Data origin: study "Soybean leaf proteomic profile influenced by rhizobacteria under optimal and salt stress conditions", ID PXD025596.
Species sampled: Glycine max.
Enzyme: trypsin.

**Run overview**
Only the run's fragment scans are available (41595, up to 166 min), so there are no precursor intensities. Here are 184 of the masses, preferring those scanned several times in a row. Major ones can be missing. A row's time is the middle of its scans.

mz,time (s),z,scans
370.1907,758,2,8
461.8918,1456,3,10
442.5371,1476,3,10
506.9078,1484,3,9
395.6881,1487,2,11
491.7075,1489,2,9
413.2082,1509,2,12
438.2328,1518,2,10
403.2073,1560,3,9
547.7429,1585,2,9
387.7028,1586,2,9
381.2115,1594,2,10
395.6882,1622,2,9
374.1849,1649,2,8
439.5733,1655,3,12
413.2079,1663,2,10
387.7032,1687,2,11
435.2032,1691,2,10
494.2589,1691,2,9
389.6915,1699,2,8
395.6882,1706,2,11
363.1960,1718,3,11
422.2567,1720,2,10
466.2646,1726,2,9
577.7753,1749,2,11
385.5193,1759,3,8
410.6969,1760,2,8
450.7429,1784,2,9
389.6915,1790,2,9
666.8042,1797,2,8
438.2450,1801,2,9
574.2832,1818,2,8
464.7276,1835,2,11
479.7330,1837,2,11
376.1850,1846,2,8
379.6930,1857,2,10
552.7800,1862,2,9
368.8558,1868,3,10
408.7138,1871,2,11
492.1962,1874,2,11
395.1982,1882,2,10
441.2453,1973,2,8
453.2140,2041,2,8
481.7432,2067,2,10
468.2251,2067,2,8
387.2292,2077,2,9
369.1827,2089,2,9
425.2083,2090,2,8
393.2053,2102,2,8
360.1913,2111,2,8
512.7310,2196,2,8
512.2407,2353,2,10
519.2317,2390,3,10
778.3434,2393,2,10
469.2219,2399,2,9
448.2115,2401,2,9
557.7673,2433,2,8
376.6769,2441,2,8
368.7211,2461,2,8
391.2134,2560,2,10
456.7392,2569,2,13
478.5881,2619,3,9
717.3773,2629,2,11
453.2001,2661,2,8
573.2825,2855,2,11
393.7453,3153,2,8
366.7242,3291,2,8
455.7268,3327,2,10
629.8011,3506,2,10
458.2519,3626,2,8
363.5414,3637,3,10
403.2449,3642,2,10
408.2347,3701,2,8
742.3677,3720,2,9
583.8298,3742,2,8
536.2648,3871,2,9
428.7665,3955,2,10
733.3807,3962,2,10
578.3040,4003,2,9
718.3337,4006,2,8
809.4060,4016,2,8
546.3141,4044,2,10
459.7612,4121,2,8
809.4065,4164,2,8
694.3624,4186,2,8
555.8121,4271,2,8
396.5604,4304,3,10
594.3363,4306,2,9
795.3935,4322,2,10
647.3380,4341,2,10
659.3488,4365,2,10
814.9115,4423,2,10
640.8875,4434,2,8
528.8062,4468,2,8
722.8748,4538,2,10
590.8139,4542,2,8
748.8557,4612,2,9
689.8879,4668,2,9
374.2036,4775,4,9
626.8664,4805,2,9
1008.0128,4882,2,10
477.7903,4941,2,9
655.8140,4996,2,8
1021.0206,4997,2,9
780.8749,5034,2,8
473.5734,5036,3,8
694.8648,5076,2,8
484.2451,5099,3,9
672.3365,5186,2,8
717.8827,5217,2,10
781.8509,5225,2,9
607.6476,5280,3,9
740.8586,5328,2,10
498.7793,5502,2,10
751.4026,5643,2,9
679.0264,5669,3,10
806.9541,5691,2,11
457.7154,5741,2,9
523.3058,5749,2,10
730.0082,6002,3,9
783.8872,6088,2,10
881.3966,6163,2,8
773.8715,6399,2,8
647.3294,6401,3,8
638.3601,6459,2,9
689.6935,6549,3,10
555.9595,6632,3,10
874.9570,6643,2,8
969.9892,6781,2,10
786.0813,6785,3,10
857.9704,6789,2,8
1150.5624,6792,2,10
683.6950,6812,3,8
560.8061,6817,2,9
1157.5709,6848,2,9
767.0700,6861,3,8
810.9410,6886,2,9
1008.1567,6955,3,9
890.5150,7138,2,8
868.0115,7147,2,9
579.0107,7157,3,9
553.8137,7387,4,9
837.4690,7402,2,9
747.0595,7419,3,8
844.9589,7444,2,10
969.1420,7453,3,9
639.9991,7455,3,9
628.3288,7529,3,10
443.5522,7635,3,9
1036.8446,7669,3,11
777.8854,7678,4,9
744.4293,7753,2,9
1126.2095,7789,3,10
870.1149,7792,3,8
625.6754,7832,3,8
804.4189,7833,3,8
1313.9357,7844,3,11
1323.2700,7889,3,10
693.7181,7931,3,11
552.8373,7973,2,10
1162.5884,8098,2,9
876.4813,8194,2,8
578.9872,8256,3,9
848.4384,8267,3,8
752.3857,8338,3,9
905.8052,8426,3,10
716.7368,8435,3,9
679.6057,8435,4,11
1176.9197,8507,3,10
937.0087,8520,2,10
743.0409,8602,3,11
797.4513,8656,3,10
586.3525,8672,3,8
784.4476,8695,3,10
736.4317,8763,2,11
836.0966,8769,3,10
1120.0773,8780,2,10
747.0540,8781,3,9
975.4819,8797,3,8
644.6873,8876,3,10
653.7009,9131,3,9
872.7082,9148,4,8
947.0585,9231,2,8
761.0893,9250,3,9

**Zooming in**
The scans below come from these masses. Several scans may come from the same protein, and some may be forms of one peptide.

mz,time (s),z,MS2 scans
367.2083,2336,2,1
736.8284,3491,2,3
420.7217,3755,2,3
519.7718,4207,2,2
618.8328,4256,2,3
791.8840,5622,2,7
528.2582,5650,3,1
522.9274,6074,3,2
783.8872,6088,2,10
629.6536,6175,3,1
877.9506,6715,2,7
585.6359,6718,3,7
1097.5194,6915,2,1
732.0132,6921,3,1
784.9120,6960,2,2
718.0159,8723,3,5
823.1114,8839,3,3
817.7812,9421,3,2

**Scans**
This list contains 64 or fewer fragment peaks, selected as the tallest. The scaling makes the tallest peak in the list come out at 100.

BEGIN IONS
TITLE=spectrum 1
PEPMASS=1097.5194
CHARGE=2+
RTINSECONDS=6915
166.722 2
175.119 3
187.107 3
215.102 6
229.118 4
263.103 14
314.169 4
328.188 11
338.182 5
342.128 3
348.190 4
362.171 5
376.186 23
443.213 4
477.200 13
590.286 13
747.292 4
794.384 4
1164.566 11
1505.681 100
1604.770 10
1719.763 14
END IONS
Sequence: FDIVDVPEDLQEQAQEYR
Confidence: 0.99
Other candidates: none
Source protein: Elongation factor G-2, chloroplastic (fusA2, I1K0K6)
Fragment assignments:
mz,ion
175.119,y1
338.182,y2
794.384,y6
1164.566,y9
1505.681,y12
1604.770,y13
1719.763,y14
263.103,b2
376.186,b3
590.286,b5
348.190,a3
187.107,internal VD-CO
215.102,internal VD
229.118,internal DI
314.169,internal VDV
328.188,internal DIV
342.128,internal PED
443.213,internal DIVD

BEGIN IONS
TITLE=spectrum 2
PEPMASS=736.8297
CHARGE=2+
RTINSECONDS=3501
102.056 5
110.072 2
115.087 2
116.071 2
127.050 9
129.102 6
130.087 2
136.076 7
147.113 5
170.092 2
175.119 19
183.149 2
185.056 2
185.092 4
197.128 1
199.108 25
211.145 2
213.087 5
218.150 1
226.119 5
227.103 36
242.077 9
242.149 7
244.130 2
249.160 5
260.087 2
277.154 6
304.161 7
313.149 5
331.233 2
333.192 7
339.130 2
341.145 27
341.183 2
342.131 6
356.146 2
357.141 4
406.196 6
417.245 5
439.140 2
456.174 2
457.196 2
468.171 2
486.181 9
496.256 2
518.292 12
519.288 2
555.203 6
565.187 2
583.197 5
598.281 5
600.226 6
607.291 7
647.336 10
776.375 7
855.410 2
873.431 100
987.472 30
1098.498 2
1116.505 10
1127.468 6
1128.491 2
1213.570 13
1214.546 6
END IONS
Sequence: GSDPENPEETIER
Confidence: 0.99
Other candidates: none
Source protein: Elongation factor G-2, chloroplastic (fusA2, I1K0K6)
Fragment assignments:
mz,ion
175.119,y1
304.161,y2
417.245,y3
518.292,y4
647.336,y5
776.375,y6
873.431,y7
987.472,y8
1116.505,y9
1213.570,y10
607.291,y10²⁺
260.087,b3
357.141,b4
486.181,b5
600.226,b6
855.410,y7-H2O
1098.498,y9-H2O
598.281,y10-H2O²⁺
127.050,b2-H2O
242.077,b3-H2O
339.130,b4-H2O
468.171,b5-H2O
583.197,b6-NH3
185.092,internal DP-CO
199.108,internal PE-CO
213.087,internal DP
227.103,internal PE
341.145,internal PEN
342.131,internal DPE
356.146,internal PEE
456.174,internal DPEN
457.196,internal PEET
102.056,imm. E

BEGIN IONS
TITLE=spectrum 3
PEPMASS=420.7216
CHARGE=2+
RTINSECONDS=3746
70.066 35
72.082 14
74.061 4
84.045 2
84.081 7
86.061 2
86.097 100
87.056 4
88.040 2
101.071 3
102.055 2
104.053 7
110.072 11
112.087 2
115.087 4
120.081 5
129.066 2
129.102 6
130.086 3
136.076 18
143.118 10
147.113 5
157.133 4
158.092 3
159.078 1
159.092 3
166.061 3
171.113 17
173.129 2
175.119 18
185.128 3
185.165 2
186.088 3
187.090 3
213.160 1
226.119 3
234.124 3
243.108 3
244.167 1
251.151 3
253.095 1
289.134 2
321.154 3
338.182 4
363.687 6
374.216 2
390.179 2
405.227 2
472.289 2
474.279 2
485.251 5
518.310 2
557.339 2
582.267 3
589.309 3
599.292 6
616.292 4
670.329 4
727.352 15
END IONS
Sequence: LGANFYR
Confidence: 0.99
Other candidates: none
Source protein: Elongation factor G-2, chloroplastic (fusA2, I1K0K6) (or a close relative)
Fragment assignments:
mz,ion
175.119,y1
338.182,y2
485.251,y3
599.292,y4
670.329,y5
727.352,y6
171.113,b2
158.092,y1-NH3
321.154,y2-NH3
582.267,y4-NH3
143.118,a2
101.071,internal GA-CO
129.066,internal GA
186.088,internal AN
243.108,internal GAN
390.179,internal GANF
86.097,imm. L/I
87.056,imm. N
112.087,imm. R-NH3
120.081,imm. F
136.076,imm. Y

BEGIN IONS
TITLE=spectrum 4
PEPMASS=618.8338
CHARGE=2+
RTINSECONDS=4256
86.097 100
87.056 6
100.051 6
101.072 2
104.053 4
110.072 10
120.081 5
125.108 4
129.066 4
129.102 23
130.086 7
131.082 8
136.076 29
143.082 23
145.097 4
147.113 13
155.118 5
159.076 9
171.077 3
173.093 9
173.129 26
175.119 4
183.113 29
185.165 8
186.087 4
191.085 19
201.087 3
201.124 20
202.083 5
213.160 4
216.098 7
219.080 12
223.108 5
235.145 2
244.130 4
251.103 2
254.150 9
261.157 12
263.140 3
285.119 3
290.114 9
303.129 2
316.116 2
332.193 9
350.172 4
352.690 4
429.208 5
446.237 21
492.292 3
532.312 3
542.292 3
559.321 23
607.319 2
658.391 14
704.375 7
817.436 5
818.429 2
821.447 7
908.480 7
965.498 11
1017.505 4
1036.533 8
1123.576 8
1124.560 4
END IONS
Sequence: LSAGSYVLNANK
Confidence: 0.99
Other candidates: none
Source protein: Elongation factor G-2, chloroplastic (fusA2, I1K0K6)
Fragment assignments:
mz,ion
147.113,y1
261.157,y2
332.193,y3
446.237,y4
559.321,y5
658.391,y6
821.447,y7
908.480,y8
965.498,y9
1036.533,y10
1123.576,y11
201.124,b2
129.102,y1-H2O
130.086,y1-NH3
244.130,y2-NH3
429.208,y4-NH3
542.292,y5-NH3
183.113,b2-H2O
254.150,b3-H2O
173.129,a2
101.072,internal AG-CO
129.066,internal AG
131.082,internal SA-CO
159.076,internal SA
185.165,internal VL-CO
186.087,internal NA
213.160,internal VL
216.098,internal SAG
223.108,internal SY-CO
235.145,internal YV-CO
251.103,internal SY
263.140,internal YV
303.129,internal SAGS
350.172,internal SYV
86.097,imm. L/I
87.056,imm. N
136.076,imm. Y

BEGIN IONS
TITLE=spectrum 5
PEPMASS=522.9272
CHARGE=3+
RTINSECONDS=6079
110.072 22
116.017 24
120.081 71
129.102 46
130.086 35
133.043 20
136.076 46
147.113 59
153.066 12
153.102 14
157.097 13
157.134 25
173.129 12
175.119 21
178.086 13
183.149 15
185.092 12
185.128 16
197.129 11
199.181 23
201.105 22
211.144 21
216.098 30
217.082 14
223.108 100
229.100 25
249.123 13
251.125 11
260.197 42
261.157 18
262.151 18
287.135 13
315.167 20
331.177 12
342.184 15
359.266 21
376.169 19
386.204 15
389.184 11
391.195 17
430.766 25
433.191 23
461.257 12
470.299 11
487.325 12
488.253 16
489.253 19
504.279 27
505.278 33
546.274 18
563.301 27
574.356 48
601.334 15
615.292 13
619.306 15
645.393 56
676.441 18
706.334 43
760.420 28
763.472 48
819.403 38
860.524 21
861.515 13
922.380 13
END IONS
Sequence: LPMFGC(+57.02)TDASQVLK
Confidence: 0.99
Other candidates: none
Source protein: Ribulose bisphosphate carboxylase small subunit, chloroplastic 1 (RBCS1, P00865) (or a close relative)
Fragment assignments:
mz,ion
147.113,y1
260.197,y2
359.266,y3
487.325,y4
574.356,y5
645.393,y6
760.420,y7
211.144,b2
342.184,b3
489.253,b4
546.274,b5
922.380,b8
129.102,y1-H2O
130.086,y1-NH3
470.299,y4-NH3
183.149,a2
461.257,a4
287.135,internal ASQ
315.167,internal SQV
376.169,internal PMF
386.204,internal ASQV
433.191,internal PMFG
120.081,imm. F
133.043,imm. C(cam)

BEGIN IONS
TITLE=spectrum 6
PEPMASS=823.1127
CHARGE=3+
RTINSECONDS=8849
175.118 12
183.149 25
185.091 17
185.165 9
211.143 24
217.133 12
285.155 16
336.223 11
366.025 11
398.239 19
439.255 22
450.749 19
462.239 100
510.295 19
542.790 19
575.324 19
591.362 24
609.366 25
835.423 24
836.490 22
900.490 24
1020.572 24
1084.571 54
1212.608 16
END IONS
Sequence: GVQPLLDAVVDYLPSPLDLPAM(+15.99)K
Confidence: 0.60
Other candidates: something else, probability 0.40
Source protein: Elongation factor G-2, chloroplastic (fusA2, I1K0K6) (or a close relative), if the peptide is right
Fragment assignments:
mz,ion
462.239,y4
575.324,y5
900.490,y8
450.749,y8²⁺
1084.571,y10
542.790,y10²⁺
285.155,b3
398.239,y4-CH4SO
836.490,y8-CH4SO
1020.572,y10-CH4SO
183.149,internal PL-CO
185.091,internal PS
211.143,internal PL
439.255,internal PLLD
510.295,internal PLLDA

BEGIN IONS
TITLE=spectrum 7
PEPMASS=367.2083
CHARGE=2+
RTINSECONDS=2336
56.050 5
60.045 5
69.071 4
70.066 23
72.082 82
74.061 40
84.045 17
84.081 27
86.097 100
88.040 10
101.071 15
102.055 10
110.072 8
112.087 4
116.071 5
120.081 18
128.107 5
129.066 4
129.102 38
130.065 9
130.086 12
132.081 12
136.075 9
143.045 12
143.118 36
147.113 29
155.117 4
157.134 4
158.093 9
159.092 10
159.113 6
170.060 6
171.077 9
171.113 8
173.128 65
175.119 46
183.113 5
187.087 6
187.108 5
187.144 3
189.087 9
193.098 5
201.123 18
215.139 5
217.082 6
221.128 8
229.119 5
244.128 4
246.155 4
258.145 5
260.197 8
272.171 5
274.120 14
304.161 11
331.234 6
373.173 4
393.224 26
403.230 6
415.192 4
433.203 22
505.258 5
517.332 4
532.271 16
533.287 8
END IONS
Sequence: unknown

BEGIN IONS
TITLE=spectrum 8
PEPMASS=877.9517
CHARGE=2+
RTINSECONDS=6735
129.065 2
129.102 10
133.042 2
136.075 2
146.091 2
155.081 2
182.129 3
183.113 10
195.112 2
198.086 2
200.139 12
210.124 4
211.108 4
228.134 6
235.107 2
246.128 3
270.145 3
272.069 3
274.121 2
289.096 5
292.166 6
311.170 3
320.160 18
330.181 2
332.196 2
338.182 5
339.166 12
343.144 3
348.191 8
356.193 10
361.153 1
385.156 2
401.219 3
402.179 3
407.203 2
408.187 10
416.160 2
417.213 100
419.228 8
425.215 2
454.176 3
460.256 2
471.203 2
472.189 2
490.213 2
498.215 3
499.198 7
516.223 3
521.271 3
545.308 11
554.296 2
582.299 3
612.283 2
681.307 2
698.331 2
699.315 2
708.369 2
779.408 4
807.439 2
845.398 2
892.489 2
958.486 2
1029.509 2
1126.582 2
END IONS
Sequence: QVQC(+57.02)ISFIAYKPPGF
Confidence: 0.99
Other candidates: none
Source protein: Ribulose bisphosphate carboxylase small subunit, chloroplastic 1 (RBCS1, P00865)
Fragment assignments:
mz,ion
320.160,y3
417.213,y4
545.308,y5
708.369,y6
779.408,y7
892.489,y8
1126.582,y10
228.134,b2
356.193,b3
516.223,b4
210.124,b2-H2O
211.108,b2-NH3
338.182,b3-H2O
339.166,b3-NH3
498.215,b4-H2O
499.198,b4-NH3
612.283,b5-NH3
698.331,b6-H2O
699.315,b6-NH3
845.398,b7-H2O
958.486,b8-H2O
1029.509,b9-H2O
200.139,a2
155.081,internal PG
195.112,internal PP
235.107,internal SF
246.128,internal C(+57.02)I-CO
274.121,internal C(+57.02)I
289.096,internal QC(+57.02)
292.166,internal YK
330.181,internal ISF-H2O
332.196,internal FIA
343.144,internal C(+57.02)IS-H2O
348.191,internal ISF
361.153,internal C(+57.02)IS
402.179,internal QC(+57.02)I
419.228,internal SFIA
460.256,internal AYKP
133.042,imm. C(cam)
136.075,imm. Y

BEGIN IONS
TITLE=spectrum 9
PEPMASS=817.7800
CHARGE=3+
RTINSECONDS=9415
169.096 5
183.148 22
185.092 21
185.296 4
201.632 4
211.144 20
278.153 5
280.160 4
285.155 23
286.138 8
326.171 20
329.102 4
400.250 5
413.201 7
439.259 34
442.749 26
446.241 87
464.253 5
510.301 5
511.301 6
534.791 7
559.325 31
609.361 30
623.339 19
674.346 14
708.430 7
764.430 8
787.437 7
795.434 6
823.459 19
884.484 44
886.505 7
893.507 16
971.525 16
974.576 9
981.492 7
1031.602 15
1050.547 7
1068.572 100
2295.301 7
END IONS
Sequence: GVQPLLDAVVDYLPSPLDLPAMK
Confidence: 0.90
Other candidates: none
Source protein: Elongation factor G-2, chloroplastic (fusA2, I1K0K6) (or a close relative)
Fragment assignments:
mz,ion
278.153,y2
446.241,y4
559.325,y5
674.346,y6
787.437,y7
884.484,y8
442.749,y8²⁺
971.525,y9
1068.572,y10
534.791,y10²⁺
285.155,b3
893.507,b9
974.576,b10-H2O
169.096,internal PA
183.148,internal PL-CO
185.092,internal PS
211.144,internal PL
286.138,internal DAV
326.171,internal PLD
413.201,internal SPLD
609.361,internal PLLDAV
623.339,internal PSPLDL

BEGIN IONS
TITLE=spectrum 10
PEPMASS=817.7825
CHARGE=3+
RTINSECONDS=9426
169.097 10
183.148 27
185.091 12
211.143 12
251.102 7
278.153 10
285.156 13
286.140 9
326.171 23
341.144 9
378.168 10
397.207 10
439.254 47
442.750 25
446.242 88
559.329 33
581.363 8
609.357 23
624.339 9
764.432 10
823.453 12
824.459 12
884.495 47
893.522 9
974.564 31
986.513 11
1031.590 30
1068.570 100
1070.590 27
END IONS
The same precursor as scan 9 and at about the same time. Shared peaks include that scan's b3, b9, y2, y4, y5, y8, y8²⁺ and y10.
Sequence: GVQPLLDAVVDYLPSPLDLPAMK
Confidence: 0.90
Other candidates: none
Source protein: Elongation factor G-2, chloroplastic (fusA2, I1K0K6) (or a close relative)
Fragment assignments:
mz,ion
278.153,y2
446.242,y4
559.329,y5
884.495,y8
442.750,y8²⁺
1068.570,y10
285.156,b3
893.522,b9
974.564,b10-H2O
169.097,internal PA
183.148,internal PL-CO
185.091,internal PS
211.143,internal PL
286.140,internal DAV
326.171,internal PLD
378.168,internal VDY
397.207,internal DLPA
439.254,internal PLLD
609.357,internal PLLDAV

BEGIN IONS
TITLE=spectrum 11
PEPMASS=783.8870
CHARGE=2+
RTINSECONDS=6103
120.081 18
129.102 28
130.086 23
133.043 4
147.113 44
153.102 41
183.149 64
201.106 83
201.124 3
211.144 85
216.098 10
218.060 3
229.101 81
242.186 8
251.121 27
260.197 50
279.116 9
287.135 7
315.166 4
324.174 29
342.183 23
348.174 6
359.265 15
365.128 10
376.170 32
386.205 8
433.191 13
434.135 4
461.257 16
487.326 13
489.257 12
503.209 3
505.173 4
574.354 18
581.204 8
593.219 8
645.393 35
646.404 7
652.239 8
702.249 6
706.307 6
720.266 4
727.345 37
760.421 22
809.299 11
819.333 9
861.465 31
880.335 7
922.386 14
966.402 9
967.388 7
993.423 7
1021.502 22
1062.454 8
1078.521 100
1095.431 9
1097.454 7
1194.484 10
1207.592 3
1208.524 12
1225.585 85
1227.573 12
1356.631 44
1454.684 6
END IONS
Same neutral mass as scan 5, at another charge and at about the same time. Recurring here: scan 5's b8, y1, y2, y3, y4, y5, y6 and y7.
Sequence: LPMFGC(+57.02)TDASQVLK
Confidence: 0.99
Other candidates: none
Source protein: Ribulose bisphosphate carboxylase small subunit, chloroplastic 1 (RBCS1, P00865) (or a close relative)
Fragment assignments:
mz,ion
147.113,y1
260.197,y2
359.265,y3
487.326,y4
574.354,y5
645.393,y6
760.421,y7
861.465,y8
1021.502,y9
1078.521,y10
1225.585,y11
1356.631,y12
727.345,y13²⁺
211.144,b2
342.183,b3
489.257,b4
706.307,b6
922.386,b8
993.423,b9
1208.524,b11
129.102,y1-H2O
130.086,y1-NH3
242.186,y2-H2O
1207.592,y11-H2O
324.174,b3-H2O
1062.454,b10-H2O
183.149,a2
461.257,a4
201.106,internal PM-CO
216.098,internal SQ
218.060,internal GC(+57.02)
229.101,internal PM
251.121,internal MF-CO
279.116,internal MF
287.135,internal ASQ
315.166,internal SQV
365.128,internal FGC(+57.02)
376.170,internal PMF
386.205,internal ASQV
433.191,internal PMFG
434.135,internal GC(+57.02)TD
593.219,internal PMFGC(+57.02)
120.081,imm. F
133.043,imm. C(cam)

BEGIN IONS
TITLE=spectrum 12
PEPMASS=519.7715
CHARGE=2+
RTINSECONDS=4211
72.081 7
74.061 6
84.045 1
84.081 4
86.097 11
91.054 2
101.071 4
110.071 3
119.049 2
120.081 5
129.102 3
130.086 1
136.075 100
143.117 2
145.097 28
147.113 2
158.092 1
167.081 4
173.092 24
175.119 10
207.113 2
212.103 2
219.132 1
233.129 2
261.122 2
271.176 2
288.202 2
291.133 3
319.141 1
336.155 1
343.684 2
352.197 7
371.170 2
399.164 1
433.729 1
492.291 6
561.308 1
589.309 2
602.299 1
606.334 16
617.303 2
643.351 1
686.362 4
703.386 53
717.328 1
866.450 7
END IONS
Sequence: TAYPNGFIR
Confidence: 0.99
Other candidates: none
Source protein: Ribulose bisphosphate carboxylase small subunit, chloroplastic 1 (RBCS1, P00865) (or a close relative)
Fragment assignments:
mz,ion
175.119,y1
288.202,y2
492.291,y4
606.334,y5
703.386,y6
352.197,y6²⁺
866.450,y7
433.729,y7²⁺
173.092,b2
336.155,b3
158.092,y1-NH3
271.176,y2-NH3
589.309,y5-NH3
686.362,y6-NH3
343.684,y6-NH3²⁺
74.061,a1
145.097,a2
212.103,internal PN
233.129,internal YP-CO
261.122,internal YP
319.141,internal NGF
86.097,imm. L/I
120.081,imm. F
136.075,imm. Y

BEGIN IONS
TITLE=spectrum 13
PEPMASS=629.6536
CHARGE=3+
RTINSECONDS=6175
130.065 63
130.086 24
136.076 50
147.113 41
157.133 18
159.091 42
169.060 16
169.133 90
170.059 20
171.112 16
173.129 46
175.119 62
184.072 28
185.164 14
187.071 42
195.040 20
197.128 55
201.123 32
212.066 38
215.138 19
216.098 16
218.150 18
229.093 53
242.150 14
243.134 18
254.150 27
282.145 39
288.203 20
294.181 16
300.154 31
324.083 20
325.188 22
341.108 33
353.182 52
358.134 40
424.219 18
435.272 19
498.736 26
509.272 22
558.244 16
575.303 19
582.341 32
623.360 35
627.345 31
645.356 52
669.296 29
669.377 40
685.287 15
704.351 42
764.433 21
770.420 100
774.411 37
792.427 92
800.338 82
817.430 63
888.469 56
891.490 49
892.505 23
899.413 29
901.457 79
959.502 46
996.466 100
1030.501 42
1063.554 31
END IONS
Sequence: KGTISASFVPVMC(+57.02)GSAFK
Confidence: 0.99
Other candidates: none
Source protein: Elongation factor G-2, chloroplastic (fusA2, I1K0K6) (or a close relative)
Fragment assignments:
mz,ion
147.113,y1
294.181,y2
509.272,y5
669.296,y6
800.338,y7
899.413,y8
996.466,y9
498.736,y9²⁺
645.356,b7
792.427,b8
891.490,b9
130.086,y1-NH3
627.345,b7-H2O
774.411,b8-H2O
764.433,a8
216.098,internal GSA
Probable co-eluting peptide: EGLAALEEDLAK (2+, m/z 629.83): b2 187.071, y2 218.150, b3 300.154, y5 575.303, y6 704.351, y7 817.430, y8 888.469, y9 959.502

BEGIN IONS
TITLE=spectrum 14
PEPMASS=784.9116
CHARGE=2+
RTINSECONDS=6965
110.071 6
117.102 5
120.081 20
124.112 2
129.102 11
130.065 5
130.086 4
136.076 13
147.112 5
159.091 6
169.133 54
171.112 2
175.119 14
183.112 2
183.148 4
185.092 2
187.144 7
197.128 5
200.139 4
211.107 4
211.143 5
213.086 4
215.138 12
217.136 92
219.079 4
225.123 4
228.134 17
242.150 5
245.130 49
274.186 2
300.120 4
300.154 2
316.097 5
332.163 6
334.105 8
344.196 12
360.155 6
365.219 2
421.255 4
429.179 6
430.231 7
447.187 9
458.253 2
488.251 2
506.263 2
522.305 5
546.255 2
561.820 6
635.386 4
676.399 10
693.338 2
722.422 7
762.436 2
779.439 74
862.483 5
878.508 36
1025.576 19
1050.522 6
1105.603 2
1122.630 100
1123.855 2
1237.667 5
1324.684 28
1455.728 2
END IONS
Sequence: IMSDPFVGSLTFVR
Confidence: 0.99
Other candidates: none
Source protein: Elongation factor G-2, chloroplastic (fusA2, I1K0K6) (or a close relative)
Fragment assignments:
mz,ion
175.119,y1
274.186,y2
421.255,y3
522.305,y4
635.386,y5
722.422,y6
779.439,y7
878.508,y8
1025.576,y9
1122.630,y10
561.820,y10²⁺
1237.667,y11
1324.684,y12
1455.728,y13
245.130,b2
332.163,b3
447.187,b4
1105.603,y10-NH3
429.179,b4-H2O
217.136,a2
185.092,internal DP-CO
187.144,internal LT-CO
197.128,internal LT-H2O
213.086,internal DP
215.138,internal LT
219.079,internal MS
300.120,internal SDP
316.097,internal MSD-H2O
334.105,internal MSD
344.196,internal PFV
360.155,internal DPF
488.251,internal PFVGS
120.081,imm. F

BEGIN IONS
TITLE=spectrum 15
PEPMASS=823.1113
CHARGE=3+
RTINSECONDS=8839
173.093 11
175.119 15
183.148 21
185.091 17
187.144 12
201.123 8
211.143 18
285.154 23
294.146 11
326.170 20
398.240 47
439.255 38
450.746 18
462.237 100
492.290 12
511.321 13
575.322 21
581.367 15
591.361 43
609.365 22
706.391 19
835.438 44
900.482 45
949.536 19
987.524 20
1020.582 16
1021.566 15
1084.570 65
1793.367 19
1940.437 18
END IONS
Against scan 10, this peptide measures about 15.99 Da heavier. The peaks in common include that scan's b3. Shifted by that mass, divided by the ion's charge: scan 10's y2 to 294.146, y4 to 462.237, y5 to 575.322, y8 to 900.482, y8²⁺ to 450.746.
Sequence: GVQPLLDAVVDYLPSPLDLPAM(+15.99)K
Confidence: 0.90
Other candidates: none
Source protein: Elongation factor G-2, chloroplastic (fusA2, I1K0K6) (or a close relative)
Fragment assignments:
mz,ion
294.146,y2
462.237,y4
575.322,y5
900.482,y8
450.746,y8²⁺
987.524,y9
1084.570,y10
285.154,b3
398.240,y4-CH4SO
511.321,y5-CH4SO
183.148,internal PL-CO
185.091,internal PS
211.143,internal PL
326.170,internal PLD
439.255,internal PLLD

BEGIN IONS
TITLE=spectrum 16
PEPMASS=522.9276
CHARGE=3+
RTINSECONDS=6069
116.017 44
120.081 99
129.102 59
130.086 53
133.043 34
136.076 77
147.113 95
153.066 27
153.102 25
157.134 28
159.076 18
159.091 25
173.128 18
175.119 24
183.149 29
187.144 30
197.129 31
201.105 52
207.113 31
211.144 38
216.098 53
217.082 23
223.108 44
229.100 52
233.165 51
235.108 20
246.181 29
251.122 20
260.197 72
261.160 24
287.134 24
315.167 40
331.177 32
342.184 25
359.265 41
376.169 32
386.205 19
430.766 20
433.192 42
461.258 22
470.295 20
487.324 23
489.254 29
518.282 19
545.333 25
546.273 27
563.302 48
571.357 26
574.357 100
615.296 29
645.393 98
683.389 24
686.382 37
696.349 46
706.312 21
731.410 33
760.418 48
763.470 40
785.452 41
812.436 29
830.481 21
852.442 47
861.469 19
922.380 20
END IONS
The same precursor as scan 5 and at about the same time. Shared peaks include that scan's b8, y1, y2, y3, y4, y5, y6 and y7.
Sequence: LPMFGC(+57.02)TDASQVLK
Confidence: 0.98
Other candidates: none
Source protein: Ribulose bisphosphate carboxylase small subunit, chloroplastic 1 (RBCS1, P00865) (or a close relative)
Fragment assignments:
mz,ion
147.113,y1
260.197,y2
359.265,y3
487.324,y4
574.357,y5
645.393,y6
760.418,y7
861.469,y8
211.144,b2
342.184,b3
489.254,b4
546.273,b5
706.312,b6
922.380,b8
129.102,y1-H2O
130.086,y1-NH3
470.295,y4-NH3
183.149,a2
461.258,a4
518.282,a5
287.134,internal ASQ
315.167,internal SQV
376.169,internal PMF
386.205,internal ASQV
433.192,internal PMFG
120.081,imm. F
133.043,imm. C(cam)

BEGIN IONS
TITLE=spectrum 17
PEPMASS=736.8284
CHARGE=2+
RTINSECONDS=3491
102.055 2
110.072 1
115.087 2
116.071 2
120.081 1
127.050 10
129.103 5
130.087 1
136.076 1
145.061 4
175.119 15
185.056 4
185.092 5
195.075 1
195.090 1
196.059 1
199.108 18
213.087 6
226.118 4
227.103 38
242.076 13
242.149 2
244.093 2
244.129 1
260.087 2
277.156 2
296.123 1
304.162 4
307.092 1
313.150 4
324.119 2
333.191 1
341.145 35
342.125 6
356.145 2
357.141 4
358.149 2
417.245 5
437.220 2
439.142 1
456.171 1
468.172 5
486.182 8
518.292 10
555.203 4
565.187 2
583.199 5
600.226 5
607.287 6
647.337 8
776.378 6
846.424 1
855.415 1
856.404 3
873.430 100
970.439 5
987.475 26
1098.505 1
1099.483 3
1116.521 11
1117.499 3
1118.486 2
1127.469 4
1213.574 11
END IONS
Same precursor as scan 2 and at about the same time. Recurring here: scan 2's y4, y5, y6, y7, y8, y9, y10 and y10²⁺.
Sequence: GSDPENPEETIER
Confidence: 0.99
Other candidates: none
Source protein: Elongation factor G-2, chloroplastic (fusA2, I1K0K6)
Fragment assignments:
mz,ion
175.119,y1
304.162,y2
417.245,y3
518.292,y4
647.337,y5
776.378,y6
873.430,y7
437.220,y7²⁺
987.475,y8
1116.521,y9
1213.574,y10
607.287,y10²⁺
145.061,b2
260.087,b3
357.141,b4
486.182,b5
600.226,b6
855.415,y7-H2O
856.404,y7-NH3
970.439,y8-NH3
1098.505,y9-H2O
1099.483,y9-NH3
127.050,b2-H2O
242.076,b3-H2O
468.172,b5-H2O
583.199,b6-NH3
185.092,internal DP-CO
199.108,internal PE-CO
213.087,internal DP
227.103,internal PE
244.093,internal EN
341.145,internal PEN
356.145,internal PEE
456.171,internal DPEN
102.055,imm. E

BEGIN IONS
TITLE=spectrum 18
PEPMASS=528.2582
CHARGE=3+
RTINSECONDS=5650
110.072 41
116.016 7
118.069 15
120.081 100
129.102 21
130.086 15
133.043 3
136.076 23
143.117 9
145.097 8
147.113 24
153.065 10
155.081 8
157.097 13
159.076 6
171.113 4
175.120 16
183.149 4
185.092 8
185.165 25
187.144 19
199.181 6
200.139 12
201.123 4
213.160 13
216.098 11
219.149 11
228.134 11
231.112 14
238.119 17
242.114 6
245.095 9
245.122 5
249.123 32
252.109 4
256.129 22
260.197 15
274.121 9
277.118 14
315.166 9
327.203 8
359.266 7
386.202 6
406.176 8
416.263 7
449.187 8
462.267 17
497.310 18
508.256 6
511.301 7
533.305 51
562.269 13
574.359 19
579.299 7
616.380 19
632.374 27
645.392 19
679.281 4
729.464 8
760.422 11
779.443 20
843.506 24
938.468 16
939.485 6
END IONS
Compared with scan 16, this peptide measures about 15.99 Da heavier. Recurring here: scan 16's y1, y2, y3, y5, y6 and y7. Moved by the same mass: scan 16's b5 to 562.269.
Sequence: LPM(+15.99)FGC(+57.02)TDASQVLK
Confidence: 0.99
Other candidates: none
Source protein: Ribulose bisphosphate carboxylase small subunit, chloroplastic 1 (RBCS1, P00865) (or a close relative)
Fragment assignments:
mz,ion
147.113,y1
260.197,y2
359.266,y3
574.359,y5
645.392,y6
760.422,y7
562.269,b5
129.102,y1-H2O
130.086,y1-NH3
183.149,a2
315.166,internal SQV
386.202,internal ASQV
449.187,internal PM(+15.99)FG
120.081,imm. F
133.043,imm. C(cam)

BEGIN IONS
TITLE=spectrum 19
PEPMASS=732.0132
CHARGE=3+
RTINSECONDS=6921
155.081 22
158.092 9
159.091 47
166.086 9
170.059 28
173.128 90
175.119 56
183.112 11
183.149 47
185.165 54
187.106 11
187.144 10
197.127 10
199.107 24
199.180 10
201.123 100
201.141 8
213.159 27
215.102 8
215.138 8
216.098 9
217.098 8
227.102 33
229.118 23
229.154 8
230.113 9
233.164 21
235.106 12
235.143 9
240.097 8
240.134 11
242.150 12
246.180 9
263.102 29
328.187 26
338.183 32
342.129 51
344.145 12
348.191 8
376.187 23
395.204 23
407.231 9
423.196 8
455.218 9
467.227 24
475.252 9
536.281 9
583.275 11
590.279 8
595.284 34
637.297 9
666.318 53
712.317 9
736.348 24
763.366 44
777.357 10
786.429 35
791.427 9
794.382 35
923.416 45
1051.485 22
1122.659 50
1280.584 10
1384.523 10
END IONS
The same neutral mass as scan 1, in a different charge state and at about the same time. The peaks in common include that scan's b2, b3, b5, y1, y2 and y6.
Sequence: FDIVDVPEDLQEQAQEYR
Confidence: 0.99
Other candidates: none
Source protein: Elongation factor G-2, chloroplastic (fusA2, I1K0K6)
Fragment assignments:
mz,ion
175.119,y1
338.183,y2
467.227,y3
595.284,y4
666.318,y5
794.382,y6
923.416,y7
1051.485,y8
263.102,b2
376.187,b3
475.252,b4
590.279,b5
158.092,y1-NH3
777.357,y6-NH3
235.106,a2
348.191,a3
328.187,internal DIV
342.129,internal PED
583.275,internal PEDLQ
712.317,internal PEDLQE

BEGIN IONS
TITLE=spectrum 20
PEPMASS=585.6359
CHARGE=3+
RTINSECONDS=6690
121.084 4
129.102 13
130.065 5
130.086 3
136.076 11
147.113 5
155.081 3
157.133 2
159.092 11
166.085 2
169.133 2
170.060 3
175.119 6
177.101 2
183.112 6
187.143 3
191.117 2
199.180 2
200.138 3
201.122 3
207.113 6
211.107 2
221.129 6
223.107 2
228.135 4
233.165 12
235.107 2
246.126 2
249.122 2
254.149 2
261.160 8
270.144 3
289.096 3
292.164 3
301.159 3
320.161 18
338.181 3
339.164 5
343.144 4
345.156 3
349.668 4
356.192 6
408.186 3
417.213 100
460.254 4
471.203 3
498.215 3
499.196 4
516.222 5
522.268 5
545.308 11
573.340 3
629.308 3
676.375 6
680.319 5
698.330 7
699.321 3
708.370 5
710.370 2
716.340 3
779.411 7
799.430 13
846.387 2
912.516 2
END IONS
The same neutral mass as scan 8, in a different charge state. Recurring here: that scan's b2, b3, b4, y3, y4, y5, y6 and y7.
Sequence: QVQC(+57.02)ISFIAYKPPGF
Confidence: 0.99
Other candidates: none
Source protein: Ribulose bisphosphate carboxylase small subunit, chloroplastic 1 (RBCS1, P00865)
Fragment assignments:
mz,ion
166.085,y1
223.107,y2
320.161,y3
417.213,y4
545.308,y5
708.370,y6
779.411,y7
228.135,b2
356.192,b3
516.222,b4
629.308,b5
716.340,b6
211.107,b2-NH3
338.181,b3-H2O
339.164,b3-NH3
498.215,b4-H2O
499.196,b4-NH3
698.330,b6-H2O
699.321,b6-NH3
846.387,b7-NH3
200.138,a2
155.081,internal PG
183.112,internal IS-H2O
201.122,internal IS
207.113,internal SF-CO
233.165,internal FI-CO
235.107,internal SF
261.160,internal FI
289.096,internal QC(+57.02)
292.164,internal YK
460.254,internal AYKP
136.076,imm. Y

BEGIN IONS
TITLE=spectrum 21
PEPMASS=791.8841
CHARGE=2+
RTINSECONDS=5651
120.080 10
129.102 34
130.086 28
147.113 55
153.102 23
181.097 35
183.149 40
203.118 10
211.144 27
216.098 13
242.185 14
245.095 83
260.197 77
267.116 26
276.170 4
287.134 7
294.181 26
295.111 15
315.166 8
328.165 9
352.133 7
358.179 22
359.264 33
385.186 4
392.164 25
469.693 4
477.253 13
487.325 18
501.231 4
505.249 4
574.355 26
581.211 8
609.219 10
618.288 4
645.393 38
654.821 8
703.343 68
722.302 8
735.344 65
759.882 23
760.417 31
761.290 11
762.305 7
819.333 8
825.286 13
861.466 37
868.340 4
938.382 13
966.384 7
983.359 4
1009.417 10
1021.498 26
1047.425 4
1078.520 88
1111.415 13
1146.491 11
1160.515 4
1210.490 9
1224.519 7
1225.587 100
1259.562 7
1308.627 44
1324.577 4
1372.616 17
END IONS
Same neutral mass as scan 18, in a different charge state and at about the same time. Recurring here: that scan's y1, y2, y3, y5, y6 and y7.
Sequence: LPM(+15.99)FGC(+57.02)TDASQVLK
Confidence: 0.99
Other candidates: none
Source protein: Ribulose bisphosphate carboxylase small subunit, chloroplastic 1 (RBCS1, P00865) (or a close relative)
Fragment assignments:
mz,ion
147.113,y1
260.197,y2
359.264,y3
487.325,y4
574.355,y5
645.393,y6
760.417,y7
861.466,y8
1021.498,y9
1078.520,y10
1225.587,y11
1372.616,y12
735.344,y13²⁺
211.144,b2
358.179,b3
505.249,b4
722.302,b6
938.382,b8
1009.417,b9
1224.519,b11
129.102,y1-H2O
130.086,y1-NH3
242.185,y2-H2O
1308.627,y12-CH4SO
703.343,y13-CH4SO²⁺
294.181,b3-CH4SO
183.149,a2
477.253,a4
759.882,precursor-CH4SO²⁺
216.098,internal SQ
245.095,internal PM(+15.99)
267.116,internal M(+15.99)F-CO
287.134,internal ASQ
295.111,internal M(+15.99)F
315.166,internal SQV
352.133,internal M(+15.99)FG
392.164,internal PM(+15.99)F
609.219,internal PM(+15.99)FGC(+57.02)
120.080,imm. F

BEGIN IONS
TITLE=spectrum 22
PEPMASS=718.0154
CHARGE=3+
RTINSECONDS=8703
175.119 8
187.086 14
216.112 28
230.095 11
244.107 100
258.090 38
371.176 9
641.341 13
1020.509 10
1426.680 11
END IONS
Sequence: GWIPC(+57.02)LEFELEHGFVYR
Confidence: 0.90
Other candidates: none
Source protein: Ribulose bisphosphate carboxylase small subunit, chloroplastic 1 (RBCS1, P00865) (or a close relative)
Fragment assignments:
mz,ion
175.119,y1
641.341,y5
1020.509,y8
244.107,b2
216.112,a2
230.095,internal PC(+57.02)-CO
258.090,internal PC(+57.02)
371.176,internal IPC(+57.02)

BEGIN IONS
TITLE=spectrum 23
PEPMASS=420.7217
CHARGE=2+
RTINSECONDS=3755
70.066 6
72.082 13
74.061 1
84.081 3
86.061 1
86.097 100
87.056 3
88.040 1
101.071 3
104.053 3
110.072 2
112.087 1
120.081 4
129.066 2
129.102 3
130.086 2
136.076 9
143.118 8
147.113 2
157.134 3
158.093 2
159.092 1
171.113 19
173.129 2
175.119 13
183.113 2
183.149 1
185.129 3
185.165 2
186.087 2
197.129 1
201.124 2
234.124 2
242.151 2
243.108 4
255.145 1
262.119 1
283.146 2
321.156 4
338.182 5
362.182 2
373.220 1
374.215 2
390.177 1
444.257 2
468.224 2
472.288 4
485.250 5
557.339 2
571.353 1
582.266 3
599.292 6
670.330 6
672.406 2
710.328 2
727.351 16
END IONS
Same precursor as scan 3 and at about the same time. Shared peaks include scan 3's b2, y1, y2, y3, y4, y5 and y6.
Sequence: LGANFYR
Confidence: 0.99
Other candidates: none
Source protein: Elongation factor G-2, chloroplastic (fusA2, I1K0K6) (or a close relative)
Fragment assignments:
mz,ion
175.119,y1
338.182,y2
485.250,y3
599.292,y4
670.330,y5
727.351,y6
171.113,b2
242.151,b3
158.093,y1-NH3
321.156,y2-NH3
468.224,y3-NH3
582.266,y4-NH3
710.328,y6-NH3
143.118,a2
101.071,internal GA-CO
129.066,internal GA
186.087,internal AN
234.124,internal NF-CO
243.108,internal GAN
262.119,internal NF
390.177,internal GANF
86.097,imm. L/I
87.056,imm. N
112.087,imm. R-NH3
120.081,imm. F
136.076,imm. Y

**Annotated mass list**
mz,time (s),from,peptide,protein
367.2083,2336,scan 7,no label,-
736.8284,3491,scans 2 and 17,GSDPENPEETIER,fusA2
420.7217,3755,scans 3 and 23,LGANFYR,fusA2 (or a close relative)
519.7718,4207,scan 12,TAYPNGFIR,RBCS1 (or a close relative)
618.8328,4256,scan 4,LSAGSYVLNANK,fusA2
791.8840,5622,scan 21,LPM(+15.99)FGC(+57.02)TDASQVLK,RBCS1 (or a close relative)
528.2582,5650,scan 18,LPM(+15.99)FGC(+57.02)TDASQVLK,RBCS1 (or a close relative)
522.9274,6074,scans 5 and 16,LPMFGC(+57.02)TDASQVLK,RBCS1 (or a close relative)
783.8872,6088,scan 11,LPMFGC(+57.02)TDASQVLK,RBCS1 (or a close relative)
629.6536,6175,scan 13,KGTISASFVPVMC(+57.02)GSAFK,fusA2 (or a close relative)
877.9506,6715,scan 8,QVQC(+57.02)ISFIAYKPPGF,RBCS1
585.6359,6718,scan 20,QVQC(+57.02)ISFIAYKPPGF,RBCS1
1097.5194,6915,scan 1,FDIVDVPEDLQEQAQEYR,fusA2
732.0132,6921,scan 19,FDIVDVPEDLQEQAQEYR,fusA2
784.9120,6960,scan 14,IMSDPFVGSLTFVR,fusA2 (or a close relative)
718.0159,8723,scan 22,GWIPC(+57.02)LEFELEHGFVYR,RBCS1 (or a close relative)
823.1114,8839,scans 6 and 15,GVQPLLDAVVDYLPSPLDLPAM(+15.99)K,fusA2 (or a close relative)
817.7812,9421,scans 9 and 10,GVQPLLDAVVDYLPSPLDLPAMK,fusA2 (or a close relative)

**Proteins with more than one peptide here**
- Scans 1, 2, 3, 4, 9, 10, 13, 14, 15, 17, 19 and 23: 7 peptides of Elongation factor G-2, chloroplastic (fusA2, I1K0K6). These scans cover residues 223-229, 278-295, 330-347, 350-385, 400-413 and 419-430 of its 780 residues. 4 of the peptides could also come from a close relative. Scan 6 may belong here too.
- Scans 5, 8, 11, 12, 16, 18, 20, 21 and 22: 4 peptides of Ribulose bisphosphate carboxylase small subunit, chloroplastic 1 (RBCS1, P00865). These scans cover residues 92-108, 127-140, 147-155 and 164-178 of its 178 residues. 3 of the peptides could also come from a close relative.